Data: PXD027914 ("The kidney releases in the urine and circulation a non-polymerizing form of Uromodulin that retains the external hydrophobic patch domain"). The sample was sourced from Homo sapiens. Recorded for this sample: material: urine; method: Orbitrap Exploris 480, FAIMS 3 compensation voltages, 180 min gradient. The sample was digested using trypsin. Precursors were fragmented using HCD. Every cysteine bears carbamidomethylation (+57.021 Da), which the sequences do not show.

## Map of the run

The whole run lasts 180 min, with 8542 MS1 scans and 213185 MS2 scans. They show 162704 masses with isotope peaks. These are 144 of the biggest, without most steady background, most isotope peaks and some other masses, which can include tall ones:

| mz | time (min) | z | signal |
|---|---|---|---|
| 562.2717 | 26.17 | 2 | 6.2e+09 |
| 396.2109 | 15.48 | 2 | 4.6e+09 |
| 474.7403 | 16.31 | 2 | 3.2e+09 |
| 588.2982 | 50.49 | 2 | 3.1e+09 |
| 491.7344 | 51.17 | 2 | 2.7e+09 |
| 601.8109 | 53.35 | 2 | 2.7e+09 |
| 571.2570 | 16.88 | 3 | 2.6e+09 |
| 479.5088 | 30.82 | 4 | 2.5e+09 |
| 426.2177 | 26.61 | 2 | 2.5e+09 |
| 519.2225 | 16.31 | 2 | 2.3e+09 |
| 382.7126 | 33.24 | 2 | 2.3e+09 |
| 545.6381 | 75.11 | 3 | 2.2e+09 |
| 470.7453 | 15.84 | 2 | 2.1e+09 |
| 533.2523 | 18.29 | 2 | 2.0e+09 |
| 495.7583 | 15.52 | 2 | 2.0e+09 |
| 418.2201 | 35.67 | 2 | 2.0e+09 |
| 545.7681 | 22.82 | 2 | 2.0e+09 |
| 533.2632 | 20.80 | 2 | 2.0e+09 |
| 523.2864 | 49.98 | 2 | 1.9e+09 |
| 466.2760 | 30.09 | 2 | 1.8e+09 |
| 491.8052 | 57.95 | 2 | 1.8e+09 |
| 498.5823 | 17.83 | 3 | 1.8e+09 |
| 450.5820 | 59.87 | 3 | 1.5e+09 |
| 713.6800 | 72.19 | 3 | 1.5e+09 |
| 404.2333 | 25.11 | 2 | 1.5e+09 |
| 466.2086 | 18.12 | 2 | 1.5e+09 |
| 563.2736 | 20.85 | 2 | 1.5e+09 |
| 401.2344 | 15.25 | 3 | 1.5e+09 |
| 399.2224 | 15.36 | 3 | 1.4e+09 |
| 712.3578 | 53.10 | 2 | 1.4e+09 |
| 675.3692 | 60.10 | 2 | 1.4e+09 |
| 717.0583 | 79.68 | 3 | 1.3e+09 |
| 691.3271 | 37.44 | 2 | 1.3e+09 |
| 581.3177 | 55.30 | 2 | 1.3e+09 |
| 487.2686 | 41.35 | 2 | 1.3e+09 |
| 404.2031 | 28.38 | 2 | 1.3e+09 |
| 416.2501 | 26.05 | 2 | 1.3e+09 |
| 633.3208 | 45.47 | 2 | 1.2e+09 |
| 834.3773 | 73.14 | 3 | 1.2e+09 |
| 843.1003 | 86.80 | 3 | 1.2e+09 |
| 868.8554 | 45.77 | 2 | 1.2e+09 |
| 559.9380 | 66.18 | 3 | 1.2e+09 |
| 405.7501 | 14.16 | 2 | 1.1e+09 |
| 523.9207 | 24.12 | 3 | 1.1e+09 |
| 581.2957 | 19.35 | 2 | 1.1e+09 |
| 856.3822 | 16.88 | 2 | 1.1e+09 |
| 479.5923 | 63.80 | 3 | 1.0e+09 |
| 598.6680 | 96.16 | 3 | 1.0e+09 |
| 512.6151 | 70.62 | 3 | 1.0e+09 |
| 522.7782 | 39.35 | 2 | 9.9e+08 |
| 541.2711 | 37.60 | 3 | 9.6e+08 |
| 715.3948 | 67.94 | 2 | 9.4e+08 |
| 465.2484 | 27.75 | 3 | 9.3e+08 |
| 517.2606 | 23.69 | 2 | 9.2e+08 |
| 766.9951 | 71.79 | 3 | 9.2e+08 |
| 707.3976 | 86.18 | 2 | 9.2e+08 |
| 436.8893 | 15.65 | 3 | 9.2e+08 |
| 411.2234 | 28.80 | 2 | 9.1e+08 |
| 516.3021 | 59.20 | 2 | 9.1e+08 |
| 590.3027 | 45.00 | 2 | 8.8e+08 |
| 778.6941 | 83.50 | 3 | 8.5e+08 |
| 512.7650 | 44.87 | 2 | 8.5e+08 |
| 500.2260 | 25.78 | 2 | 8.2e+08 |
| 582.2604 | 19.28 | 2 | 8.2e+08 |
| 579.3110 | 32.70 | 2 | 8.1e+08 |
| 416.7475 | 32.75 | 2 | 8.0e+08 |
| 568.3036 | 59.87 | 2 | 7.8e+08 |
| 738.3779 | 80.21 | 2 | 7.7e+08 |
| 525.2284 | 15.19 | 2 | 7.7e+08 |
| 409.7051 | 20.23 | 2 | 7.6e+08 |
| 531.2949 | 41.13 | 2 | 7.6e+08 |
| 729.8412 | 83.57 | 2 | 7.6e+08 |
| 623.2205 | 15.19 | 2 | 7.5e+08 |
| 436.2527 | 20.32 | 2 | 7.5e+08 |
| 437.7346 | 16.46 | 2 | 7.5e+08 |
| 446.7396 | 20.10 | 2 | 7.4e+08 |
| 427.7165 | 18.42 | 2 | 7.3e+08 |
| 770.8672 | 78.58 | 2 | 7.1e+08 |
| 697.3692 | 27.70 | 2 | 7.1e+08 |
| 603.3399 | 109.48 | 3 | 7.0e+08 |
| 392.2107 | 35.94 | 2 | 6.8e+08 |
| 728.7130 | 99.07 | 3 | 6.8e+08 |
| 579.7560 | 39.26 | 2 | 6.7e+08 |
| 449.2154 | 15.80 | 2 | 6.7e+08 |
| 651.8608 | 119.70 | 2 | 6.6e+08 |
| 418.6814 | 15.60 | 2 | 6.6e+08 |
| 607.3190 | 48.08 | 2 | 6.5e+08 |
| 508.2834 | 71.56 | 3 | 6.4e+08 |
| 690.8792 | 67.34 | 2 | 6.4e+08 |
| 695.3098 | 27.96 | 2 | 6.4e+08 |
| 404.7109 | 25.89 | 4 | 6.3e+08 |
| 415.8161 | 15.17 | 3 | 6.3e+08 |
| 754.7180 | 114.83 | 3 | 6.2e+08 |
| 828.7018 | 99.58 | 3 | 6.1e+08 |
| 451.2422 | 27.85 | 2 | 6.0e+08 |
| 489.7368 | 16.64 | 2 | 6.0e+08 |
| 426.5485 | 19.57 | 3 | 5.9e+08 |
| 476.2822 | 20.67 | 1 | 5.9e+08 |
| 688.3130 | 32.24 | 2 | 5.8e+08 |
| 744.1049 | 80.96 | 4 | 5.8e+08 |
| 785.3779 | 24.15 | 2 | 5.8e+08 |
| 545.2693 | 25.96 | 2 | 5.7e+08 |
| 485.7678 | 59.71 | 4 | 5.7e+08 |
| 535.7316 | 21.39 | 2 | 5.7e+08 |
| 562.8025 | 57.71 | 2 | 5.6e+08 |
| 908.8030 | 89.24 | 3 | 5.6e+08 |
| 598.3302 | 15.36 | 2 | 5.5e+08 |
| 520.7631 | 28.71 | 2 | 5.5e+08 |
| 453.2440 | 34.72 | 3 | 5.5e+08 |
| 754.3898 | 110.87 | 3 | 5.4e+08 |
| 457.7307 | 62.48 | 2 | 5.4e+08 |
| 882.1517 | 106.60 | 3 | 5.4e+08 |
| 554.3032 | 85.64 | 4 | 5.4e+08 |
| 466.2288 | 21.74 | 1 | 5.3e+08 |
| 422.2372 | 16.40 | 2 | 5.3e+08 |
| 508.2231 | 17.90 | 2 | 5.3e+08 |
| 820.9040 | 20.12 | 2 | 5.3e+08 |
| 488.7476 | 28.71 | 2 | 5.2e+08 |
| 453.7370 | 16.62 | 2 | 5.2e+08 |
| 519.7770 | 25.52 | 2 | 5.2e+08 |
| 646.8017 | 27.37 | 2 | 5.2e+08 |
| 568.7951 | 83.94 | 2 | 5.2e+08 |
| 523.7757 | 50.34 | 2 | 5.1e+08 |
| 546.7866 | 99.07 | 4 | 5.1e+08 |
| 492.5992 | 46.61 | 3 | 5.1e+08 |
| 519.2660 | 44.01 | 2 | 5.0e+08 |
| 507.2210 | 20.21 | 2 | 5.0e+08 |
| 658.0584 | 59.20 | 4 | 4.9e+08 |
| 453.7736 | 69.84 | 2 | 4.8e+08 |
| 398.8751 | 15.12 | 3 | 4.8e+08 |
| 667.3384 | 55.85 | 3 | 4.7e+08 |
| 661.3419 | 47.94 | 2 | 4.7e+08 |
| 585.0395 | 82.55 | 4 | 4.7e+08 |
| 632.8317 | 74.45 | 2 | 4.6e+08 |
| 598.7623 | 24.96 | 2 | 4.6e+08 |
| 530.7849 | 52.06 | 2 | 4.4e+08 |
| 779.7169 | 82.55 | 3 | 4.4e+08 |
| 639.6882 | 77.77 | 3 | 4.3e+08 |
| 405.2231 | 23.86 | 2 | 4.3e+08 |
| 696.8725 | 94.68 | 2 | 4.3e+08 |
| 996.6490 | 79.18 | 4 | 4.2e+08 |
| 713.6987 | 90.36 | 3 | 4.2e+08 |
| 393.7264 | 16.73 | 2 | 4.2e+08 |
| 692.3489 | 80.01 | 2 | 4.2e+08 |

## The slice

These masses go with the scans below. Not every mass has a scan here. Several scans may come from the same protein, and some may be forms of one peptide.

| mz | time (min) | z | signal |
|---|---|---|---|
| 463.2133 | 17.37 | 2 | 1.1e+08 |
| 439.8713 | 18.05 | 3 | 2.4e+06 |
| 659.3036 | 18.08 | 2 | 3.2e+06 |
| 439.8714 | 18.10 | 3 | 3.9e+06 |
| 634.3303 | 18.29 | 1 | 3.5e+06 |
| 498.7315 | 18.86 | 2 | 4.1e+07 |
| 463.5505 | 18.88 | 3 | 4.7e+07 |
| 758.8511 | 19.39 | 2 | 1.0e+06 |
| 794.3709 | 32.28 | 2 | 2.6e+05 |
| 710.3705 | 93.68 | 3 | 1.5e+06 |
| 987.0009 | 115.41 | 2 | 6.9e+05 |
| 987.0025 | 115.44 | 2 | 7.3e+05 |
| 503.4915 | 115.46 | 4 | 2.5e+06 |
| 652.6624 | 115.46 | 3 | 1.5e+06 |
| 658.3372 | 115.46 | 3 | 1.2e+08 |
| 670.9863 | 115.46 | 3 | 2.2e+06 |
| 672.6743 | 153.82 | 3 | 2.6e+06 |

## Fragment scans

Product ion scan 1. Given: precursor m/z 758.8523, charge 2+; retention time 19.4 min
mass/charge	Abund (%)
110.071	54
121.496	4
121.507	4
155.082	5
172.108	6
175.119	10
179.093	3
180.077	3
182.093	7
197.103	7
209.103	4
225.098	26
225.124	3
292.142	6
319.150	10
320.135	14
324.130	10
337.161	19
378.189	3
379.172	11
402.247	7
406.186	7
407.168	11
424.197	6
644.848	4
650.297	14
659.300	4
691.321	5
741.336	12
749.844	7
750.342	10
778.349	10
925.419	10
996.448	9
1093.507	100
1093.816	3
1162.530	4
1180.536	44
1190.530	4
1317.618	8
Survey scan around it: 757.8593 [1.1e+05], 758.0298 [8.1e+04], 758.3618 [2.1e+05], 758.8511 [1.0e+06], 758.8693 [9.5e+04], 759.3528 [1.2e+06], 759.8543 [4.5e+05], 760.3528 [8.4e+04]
Proposed peptide: QAHSPAFSCEQVR - very strong
Source protein: Monocyte differentiation antigen CD14 (CD14, P08571)
Fragment assignments: 110.07 is immonium H, 172.11 is a2, 175.12 is y1, 182.09 is b2-H2O, 197.10 is int HS-CO, 209.10 is int AH, 225.10 is int HS, 319.15 is b3-H2O, 320.14 is b3-NH3, 337.16 is b3, 402.25 is y3, 406.19 is b4-H2O, 407.17 is b4-NH3, 424.20 is b4, 650.30 is y11-H2O²⁺, 659.30 is y11²⁺, 691.32 is y5, 749.84 is parent-H2O²⁺, 750.34 is parent-NH3²⁺, 778.35 is y6, 925.42 is y7, 996.45 is y8, 1093.51 is y9, 1162.53 is y10-H2O, 1180.54 is y10, 1317.62 is y11

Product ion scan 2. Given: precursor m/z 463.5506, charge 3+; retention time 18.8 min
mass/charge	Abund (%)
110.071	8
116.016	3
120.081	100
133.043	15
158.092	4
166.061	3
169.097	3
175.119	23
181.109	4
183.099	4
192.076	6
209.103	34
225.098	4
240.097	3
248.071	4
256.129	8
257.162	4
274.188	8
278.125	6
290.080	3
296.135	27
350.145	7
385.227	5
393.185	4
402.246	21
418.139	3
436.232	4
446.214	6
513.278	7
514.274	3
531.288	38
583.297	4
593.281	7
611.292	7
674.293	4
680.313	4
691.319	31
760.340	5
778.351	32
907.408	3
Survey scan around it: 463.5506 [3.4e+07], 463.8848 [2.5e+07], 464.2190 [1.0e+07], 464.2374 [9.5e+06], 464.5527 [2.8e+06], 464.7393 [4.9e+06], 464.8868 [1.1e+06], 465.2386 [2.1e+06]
Compared with scan 1, this peptide measures about 128.06 Da lighter. Recurring here: that scan's y1, y3, y5 and y6. Shifted by that mass: scan 1's b3 to 209.10 (b2 here), b4 to 296.14 (b3 here).
Proposed peptide: AHSPAFSCEQVR - very strong
Source protein: Monocyte differentiation antigen CD14 (CD14, P08571)
Fragment assignments: 110.07 is immonium H, 120.08 is immonium F, 133.04 is immonium C(cam), 158.09 is y1-NH3, 169.10 is int PA, 175.12 is y1, 181.11 is a2, 209.10 is b2, 225.10 is int HS, 248.07 is int SC, 256.13 is int SPA, 257.16 is y2-NH3, 274.19 is y2, 278.13 is b3-H2O, 290.08 is int CE, 296.14 is b3, 393.19 is b4, 402.25 is y3, 418.14 is int CEQ, 446.21 is b5-H2O, 513.28 is y4-H2O, 531.29 is y4, 583.30 is a6, 593.28 is b6-H2O, 611.29 is b6, 674.29 is y5-NH3, 680.31 is b7-H2O, 691.32 is y5, 760.34 is y6-H2O, 778.35 is y6, 907.41 is y7-H2O

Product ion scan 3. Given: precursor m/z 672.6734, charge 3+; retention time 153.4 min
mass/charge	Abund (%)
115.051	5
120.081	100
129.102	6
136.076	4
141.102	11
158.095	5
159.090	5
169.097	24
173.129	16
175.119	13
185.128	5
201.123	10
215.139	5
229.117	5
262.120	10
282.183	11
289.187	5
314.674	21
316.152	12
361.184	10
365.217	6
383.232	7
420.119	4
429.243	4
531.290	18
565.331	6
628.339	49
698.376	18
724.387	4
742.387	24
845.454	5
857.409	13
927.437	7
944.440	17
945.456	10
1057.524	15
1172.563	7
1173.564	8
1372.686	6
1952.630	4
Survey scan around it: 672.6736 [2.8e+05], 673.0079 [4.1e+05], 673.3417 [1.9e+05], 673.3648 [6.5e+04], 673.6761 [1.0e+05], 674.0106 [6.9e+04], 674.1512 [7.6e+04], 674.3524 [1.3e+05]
Proposed peptide: (+43.01)-AFPALTSLDLSDNPGLGER - strong
Source protein: Monocyte differentiation antigen CD14 (CD14, P08571)
Fragment assignments: 115.05 is b1, 120.08 is immonium F, 141.10 is int PA-CO, 158.10 is y1-NH3, 169.10 is int PA, 173.13 is int SL-CO, 175.12 is y1, 185.13 is int AL, 201.12 is int SL, 215.14 is int LT, 229.12 is int LD, 262.12 is b2, 282.18 is int PAL, 314.67 is y6²⁺, 316.15 is int SLD, 361.18 is y3, 383.23 is int PALT, 531.29 is y5, 628.34 is y6, 724.39 is y7-H2O, 742.39 is y7, 857.41 is y8, 944.44 is y9, 1057.52 is y10, 1172.56 is y11, 1173.56 is y11 M+1, 1372.69 is y13

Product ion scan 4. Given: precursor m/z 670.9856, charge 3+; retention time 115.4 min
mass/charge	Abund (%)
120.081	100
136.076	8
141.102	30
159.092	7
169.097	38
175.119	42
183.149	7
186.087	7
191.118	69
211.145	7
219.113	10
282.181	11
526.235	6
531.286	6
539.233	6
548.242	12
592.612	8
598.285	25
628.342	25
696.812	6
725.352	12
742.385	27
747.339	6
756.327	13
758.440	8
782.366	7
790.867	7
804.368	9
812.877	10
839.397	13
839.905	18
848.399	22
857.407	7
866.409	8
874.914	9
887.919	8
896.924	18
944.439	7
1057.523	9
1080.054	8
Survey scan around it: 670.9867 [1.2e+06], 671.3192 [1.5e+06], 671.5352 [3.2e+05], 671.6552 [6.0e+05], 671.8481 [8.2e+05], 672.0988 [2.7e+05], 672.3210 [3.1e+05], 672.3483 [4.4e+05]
Compared with scan 3, this peptide measures about 5.06 Da lighter. The peaks in common include that scan's y1, y5, y6, y7, y8, y9 and y10.
Proposed peptide: AFPALTSLDLSDNPGLGER plus a calcium ion in place of two protons (+37.947 Da), site not determined - strong
Source protein: Monocyte differentiation antigen CD14 (CD14, P08571)
Fragment assignments: 120.08 is immonium F, 141.10 is int PA-CO, 169.10 is int PA, 175.12 is y1, 191.12 is a2, 219.11 is b2, 282.18 is int PAL, 531.29 is y5, 598.29 is y17³⁺, 628.34 is y6, 696.81 is y13-H2O²⁺, 725.35 is y7-NH3, 742.39 is y7, 747.34 is y14-H2O²⁺, 756.33 is y14²⁺, 804.37 is y15-NH3²⁺, 812.88 is y15²⁺, 839.40 is y8-H2O, 848.40 is y16²⁺, 857.41 is y8, 887.92 is y17-H2O²⁺, 896.92 is y17²⁺, 944.44 is y9, 1057.52 is y10

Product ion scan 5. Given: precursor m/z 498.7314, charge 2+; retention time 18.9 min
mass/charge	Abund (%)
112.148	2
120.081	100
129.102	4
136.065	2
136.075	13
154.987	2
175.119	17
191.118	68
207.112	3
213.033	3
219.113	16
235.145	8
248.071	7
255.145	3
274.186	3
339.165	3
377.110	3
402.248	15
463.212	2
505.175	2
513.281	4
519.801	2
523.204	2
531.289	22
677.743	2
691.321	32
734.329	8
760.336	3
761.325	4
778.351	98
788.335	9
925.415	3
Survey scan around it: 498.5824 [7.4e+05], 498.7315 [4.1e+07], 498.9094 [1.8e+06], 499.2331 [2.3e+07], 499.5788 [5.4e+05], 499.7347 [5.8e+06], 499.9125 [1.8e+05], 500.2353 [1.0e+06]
Against scan 2, this peptide measures about 392.18 Da lighter. The two peak together, so the shorter may have broken off the longer in the ion source. Recurring here: that scan's y1, y2, y3, y4, y5 and y6. Shifted by that mass: scan 2's b6 to 219.11 (b2 here).
Proposed peptide: AFSCEQVR - very strong
Source protein: Monocyte differentiation antigen CD14 (CD14, P08571)
Fragment assignments: 120.08 is immonium F, 175.12 is y1, 191.12 is a2, 219.11 is b2, 248.07 is int SC, 274.19 is y2, 377.11 is int SCE, 402.25 is y3, 463.21 is y7²⁺, 513.28 is y4-H2O, 531.29 is y4, 691.32 is y5, 760.34 is y6-H2O, 761.33 is y6-NH3, 778.35 is y6, 925.42 is y7

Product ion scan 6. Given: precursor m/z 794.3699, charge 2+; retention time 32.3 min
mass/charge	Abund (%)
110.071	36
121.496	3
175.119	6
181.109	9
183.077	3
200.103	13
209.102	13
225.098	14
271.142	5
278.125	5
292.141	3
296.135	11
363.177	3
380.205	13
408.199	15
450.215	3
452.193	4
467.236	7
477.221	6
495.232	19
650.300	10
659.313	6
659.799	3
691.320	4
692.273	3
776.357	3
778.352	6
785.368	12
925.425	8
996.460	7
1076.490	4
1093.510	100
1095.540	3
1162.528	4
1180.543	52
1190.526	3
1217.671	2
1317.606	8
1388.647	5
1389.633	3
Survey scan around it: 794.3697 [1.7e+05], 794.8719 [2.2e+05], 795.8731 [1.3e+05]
Against scan 1, this peptide measures about 71.04 Da heavier. Recurring here: that scan's y1, y5, y6, y7, y8, y9, y10 and y11. Moved by the same mass: scan 1's b3 to 408.20 (b4 here), b4 to 495.23 (b5 here).
Proposed peptide: AQAHSPAFSCEQVR - very strong
Source protein: Monocyte differentiation antigen CD14 (CD14, P08571)
Fragment assignments: 110.07 is immonium H, 175.12 is y1, 181.11 is int AH-CO, 183.08 is b2-NH3, 200.10 is b2, 209.10 is int AH, 225.10 is int HS, 271.14 is b3, 278.13 is int AHS-H2O, 296.14 is int AHS, 380.21 is a4, 408.20 is b4, 467.24 is a5, 477.22 is b5-H2O, 495.23 is b5, 650.30 is y11-H2O²⁺, 691.32 is y5, 692.27 is int PAFSCE, 778.35 is y6, 785.37 is parent-H2O²⁺, 925.43 is y7, 996.46 is y8, 1076.49 is y9-NH3, 1093.51 is y9, 1162.53 is y10-H2O, 1180.54 is y10, 1317.61 is y11, 1388.65 is y12

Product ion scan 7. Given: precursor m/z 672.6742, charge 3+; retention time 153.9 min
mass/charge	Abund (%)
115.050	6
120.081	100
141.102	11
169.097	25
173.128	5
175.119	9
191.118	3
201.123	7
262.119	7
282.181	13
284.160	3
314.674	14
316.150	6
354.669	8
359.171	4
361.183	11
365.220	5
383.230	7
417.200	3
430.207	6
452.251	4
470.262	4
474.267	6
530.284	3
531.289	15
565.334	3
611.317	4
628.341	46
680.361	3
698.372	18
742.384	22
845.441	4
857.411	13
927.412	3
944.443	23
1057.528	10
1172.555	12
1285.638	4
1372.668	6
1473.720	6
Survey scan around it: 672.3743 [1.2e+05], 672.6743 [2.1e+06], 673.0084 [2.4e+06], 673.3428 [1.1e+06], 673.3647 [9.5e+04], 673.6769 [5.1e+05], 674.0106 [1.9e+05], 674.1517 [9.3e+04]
The same precursor as scan 3. Recurring here: scan 3's y6, y6²⁺, y7, y8, y9, y10, y11 and y13.
Proposed peptide: (+43.01)-AFPALTSLDLSDNPGLGER - strong
Source protein: Monocyte differentiation antigen CD14 (CD14, P08571)
Fragment assignments: 115.05 is b1, 120.08 is immonium F, 141.10 is int PA-CO, 169.10 is int PA, 173.13 is int SL-CO, 175.12 is y1, 201.12 is int SL, 262.12 is b2, 282.18 is int PAL, 314.67 is y6²⁺, 316.15 is int SLD, 359.17 is b3, 361.18 is y3, 383.23 is int PALT, 417.20 is int TSLD, 430.21 is b4, 470.26 is int PALTS, 474.27 is y4, 531.29 is y5, 611.32 is y6-NH3, 628.34 is y6, 742.38 is y7, 857.41 is y8, 927.41 is y9-NH3, 944.44 is y9, 1057.53 is y10, 1172.56 is y11, 1285.64 is y12, 1372.67 is y13, 1473.72 is y14

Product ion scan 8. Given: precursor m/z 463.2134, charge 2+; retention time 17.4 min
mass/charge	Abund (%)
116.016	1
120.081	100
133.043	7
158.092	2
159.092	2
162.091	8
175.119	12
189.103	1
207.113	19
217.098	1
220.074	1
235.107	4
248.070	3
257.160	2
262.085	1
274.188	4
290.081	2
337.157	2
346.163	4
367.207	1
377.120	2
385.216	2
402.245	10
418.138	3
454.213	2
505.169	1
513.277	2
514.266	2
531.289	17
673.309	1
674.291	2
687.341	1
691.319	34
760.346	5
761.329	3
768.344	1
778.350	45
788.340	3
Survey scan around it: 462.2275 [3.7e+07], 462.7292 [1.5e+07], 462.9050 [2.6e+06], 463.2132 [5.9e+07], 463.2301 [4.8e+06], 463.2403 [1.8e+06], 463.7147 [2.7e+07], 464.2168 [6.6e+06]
Relative to scan 5, this peptide measures about 71.04 Da lighter. Shared peaks include that scan's y1, y2, y3, y4, y5 and y6.
Proposed peptide: FSCEQVR - very strong
Source protein: Monocyte differentiation antigen CD14 (CD14, P08571)
Fragment assignments: 120.08 is immonium F, 133.04 is immonium C(cam), 158.09 is y1-NH3, 175.12 is y1, 207.11 is a2, 217.10 is b2-H2O, 220.07 is int SC-CO, 235.11 is b2, 248.07 is int SC, 257.16 is y2-NH3, 262.09 is int CE-CO, 274.19 is y2, 290.08 is int CE, 337.16 is y5-H2O²⁺, 346.16 is y5²⁺, 385.22 is y3-NH3, 402.25 is y3, 418.14 is int CEQ, 505.17 is int SCEQ, 513.28 is y4-H2O, 514.27 is y4-NH3, 531.29 is y4, 673.31 is y5-H2O, 674.29 is y5-NH3, 691.32 is y5, 760.35 is y6-H2O, 761.33 is y6-NH3, 778.35 is y6

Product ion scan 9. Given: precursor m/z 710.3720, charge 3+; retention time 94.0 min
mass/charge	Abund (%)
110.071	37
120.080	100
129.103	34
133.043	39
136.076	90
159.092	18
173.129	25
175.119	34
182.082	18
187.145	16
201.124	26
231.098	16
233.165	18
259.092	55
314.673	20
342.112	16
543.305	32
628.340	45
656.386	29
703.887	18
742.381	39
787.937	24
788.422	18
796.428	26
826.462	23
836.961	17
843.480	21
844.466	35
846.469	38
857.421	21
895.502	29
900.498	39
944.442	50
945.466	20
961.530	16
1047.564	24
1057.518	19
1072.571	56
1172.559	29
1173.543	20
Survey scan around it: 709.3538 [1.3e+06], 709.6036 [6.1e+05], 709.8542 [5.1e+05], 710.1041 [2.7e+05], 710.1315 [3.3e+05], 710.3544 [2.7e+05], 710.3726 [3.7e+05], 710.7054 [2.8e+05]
Compared with scan 7, this peptide measures about 113.09 Da heavier. The peaks in common include that scan's y1, y6, y6²⁺, y7, y8, y9, y10 and y11. Moved by the same mass: that scan's b4 to 543.31 (b5 here).
Proposed peptide: RAFPALTSLDLSDNPGLGER - very strong
Source protein: Monocyte differentiation antigen CD14 (CD14, P08571)
Fragment assignments: 120.08 is immonium F, 173.13 is int SL-CO, 175.12 is y1, 201.12 is int SL, 314.67 is y6²⁺, 543.31 is b5, 628.34 is y6, 656.39 is b6, 742.38 is y7, 826.46 is b8-H2O, 844.47 is b8, 857.42 is y8, 944.44 is y9, 1057.52 is y10, 1072.57 is b10, 1172.56 is y11

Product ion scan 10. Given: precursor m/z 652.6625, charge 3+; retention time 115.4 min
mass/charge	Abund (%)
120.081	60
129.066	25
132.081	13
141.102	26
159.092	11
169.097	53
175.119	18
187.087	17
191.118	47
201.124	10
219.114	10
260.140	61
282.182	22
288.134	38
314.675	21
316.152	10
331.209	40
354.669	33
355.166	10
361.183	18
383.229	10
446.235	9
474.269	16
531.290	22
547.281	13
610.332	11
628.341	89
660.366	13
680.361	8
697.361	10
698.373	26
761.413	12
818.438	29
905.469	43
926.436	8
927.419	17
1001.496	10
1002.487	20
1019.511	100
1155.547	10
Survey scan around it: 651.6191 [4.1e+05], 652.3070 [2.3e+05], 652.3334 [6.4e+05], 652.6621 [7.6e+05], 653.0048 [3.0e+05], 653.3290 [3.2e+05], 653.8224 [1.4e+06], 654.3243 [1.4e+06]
Proposed peptide: AFPALTSLDLSDN(-17.03)PGLGER - very weak
Source protein: Monocyte differentiation antigen CD14 (CD14, P08571), if the peptide is right
Fragment assignments: 120.08 is immonium F, 175.12 is y1, 191.12 is a2, 219.11 is b2, 282.18 is int PAL, 314.68 is y6²⁺, 316.15 is int SLD, 354.67 is y7-NH3²⁺, 361.18 is y3, 383.23 is int PALT, 474.27 is y4, 531.29 is y5, 610.33 is y6-H2O, 628.34 is y6, 927.42 is y9

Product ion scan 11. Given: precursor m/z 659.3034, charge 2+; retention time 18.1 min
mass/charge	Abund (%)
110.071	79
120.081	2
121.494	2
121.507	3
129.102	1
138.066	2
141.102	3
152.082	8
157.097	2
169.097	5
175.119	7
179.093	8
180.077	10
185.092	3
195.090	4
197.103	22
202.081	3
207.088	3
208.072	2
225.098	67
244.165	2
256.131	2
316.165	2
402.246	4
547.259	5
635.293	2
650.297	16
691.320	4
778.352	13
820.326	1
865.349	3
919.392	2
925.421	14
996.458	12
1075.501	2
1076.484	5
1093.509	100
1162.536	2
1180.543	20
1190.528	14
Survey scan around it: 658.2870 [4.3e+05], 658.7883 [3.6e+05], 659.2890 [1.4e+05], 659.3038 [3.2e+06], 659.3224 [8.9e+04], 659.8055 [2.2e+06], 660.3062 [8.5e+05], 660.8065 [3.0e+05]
Relative to scan 2, the neutral mass is about 71.04 Da lighter. The peaks in common include that scan's y1, y3, y5 and y6. Moved by the same mass: that scan's b3 to 225.10 (b2 here).
Proposed peptide: HSPAFSCEQVR - very strong
Source protein: Monocyte differentiation antigen CD14 (CD14, P08571)
Fragment assignments: 110.07 is immonium H, 120.08 is immonium F, 141.10 is int PA-CO, 157.10 is int SP-CO, 169.10 is int PA, 175.12 is y1, 185.09 is int SP, 197.10 is a2, 207.09 is b2-H2O, 225.10 is b2, 256.13 is int SPA, 316.17 is int PAF, 402.25 is y3, 547.26 is y9²⁺, 650.30 is parent-H2O²⁺, 691.32 is y5, 778.35 is y6, 925.42 is y7, 996.46 is y8, 1075.50 is y9-H2O, 1076.48 is y9-NH3, 1093.51 is y9, 1162.54 is y10-H2O, 1180.54 is y10

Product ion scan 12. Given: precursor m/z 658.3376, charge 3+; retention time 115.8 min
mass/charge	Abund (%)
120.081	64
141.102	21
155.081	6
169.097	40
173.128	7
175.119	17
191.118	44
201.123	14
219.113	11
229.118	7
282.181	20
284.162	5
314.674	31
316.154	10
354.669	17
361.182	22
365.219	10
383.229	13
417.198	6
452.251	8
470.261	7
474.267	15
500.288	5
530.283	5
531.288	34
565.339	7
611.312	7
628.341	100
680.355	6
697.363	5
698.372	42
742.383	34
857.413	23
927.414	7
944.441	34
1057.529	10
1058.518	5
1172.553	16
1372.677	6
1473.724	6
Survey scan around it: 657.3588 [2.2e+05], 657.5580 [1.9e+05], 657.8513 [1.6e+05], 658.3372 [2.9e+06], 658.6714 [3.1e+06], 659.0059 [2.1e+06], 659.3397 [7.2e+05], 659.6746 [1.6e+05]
Against scan 4, the neutral mass is about 37.94 Da lighter. Recurring here: that scan's b2, y1, y5, y6, y7, y8, y9 and y10.
Proposed peptide: AFPALTSLDLSDNPGLGER - very strong
Source protein: Monocyte differentiation antigen CD14 (CD14, P08571)
Fragment assignments: 120.08 is immonium F, 141.10 is int PA-CO, 155.08 is int PG, 169.10 is int PA, 173.13 is int SL-CO, 175.12 is y1, 191.12 is a2, 201.12 is int SL, 219.11 is b2, 229.12 is int LD, 282.18 is int PAL, 314.67 is y6²⁺, 361.18 is y3, 383.23 is int PALT, 417.20 is int TSLD, 470.26 is int PALTS, 474.27 is y4, 500.29 is b5, 531.29 is y5, 611.31 is y6-NH3, 628.34 is y6, 742.38 is y7, 857.41 is y8, 927.41 is y9-NH3, 944.44 is y9, 1057.53 is y10, 1172.55 is y11, 1372.68 is y13, 1473.72 is y14

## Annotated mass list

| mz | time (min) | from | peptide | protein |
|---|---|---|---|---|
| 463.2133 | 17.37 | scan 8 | FSCEQVR | CD14 |
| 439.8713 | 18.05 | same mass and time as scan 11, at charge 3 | HSPAFSCEQVR | CD14 |
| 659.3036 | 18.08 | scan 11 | HSPAFSCEQVR | CD14 |
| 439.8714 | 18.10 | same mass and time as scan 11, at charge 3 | HSPAFSCEQVR | CD14 |
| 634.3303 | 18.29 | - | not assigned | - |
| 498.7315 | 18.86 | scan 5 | AFSCEQVR | CD14 |
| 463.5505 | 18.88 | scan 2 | AHSPAFSCEQVR | CD14 |
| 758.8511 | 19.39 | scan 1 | QAHSPAFSCEQVR | CD14 |
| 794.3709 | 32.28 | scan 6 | AQAHSPAFSCEQVR | CD14 |
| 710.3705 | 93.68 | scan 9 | RAFPALTSLDLSDNPGLGER | CD14 |
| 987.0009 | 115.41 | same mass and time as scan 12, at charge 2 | AFPALTSLDLSDNPGLGER | CD14 |
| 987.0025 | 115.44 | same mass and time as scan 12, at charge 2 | AFPALTSLDLSDNPGLGER | CD14 |
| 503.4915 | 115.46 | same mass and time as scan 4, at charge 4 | AFPALTSLDLSDNPGLGER with a calcium ion in place of two protons (+37.947 Da); the site is not settled | CD14 |
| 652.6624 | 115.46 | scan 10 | AFPALTSLDLSDN(-17.03)PGLGER (only a guess) | CD14, if the peptide is right |
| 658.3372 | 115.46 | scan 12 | AFPALTSLDLSDNPGLGER | CD14 |
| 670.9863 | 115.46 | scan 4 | AFPALTSLDLSDNPGLGER, carrying a calcium ion in place of two protons (+37.947 Da) at an undetermined site | CD14 |
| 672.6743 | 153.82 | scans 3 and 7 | (+43.01)-AFPALTSLDLSDNPGLGER | CD14 |

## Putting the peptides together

- Scans 1, 2, 3, 4, 5, 6, 7, 8, 9, 11 and 12: 8 peptides of Monocyte differentiation antigen CD14 (CD14, P08571). These scans cover residues 178-210 of its 375 residues. Scan 10 may belong here too.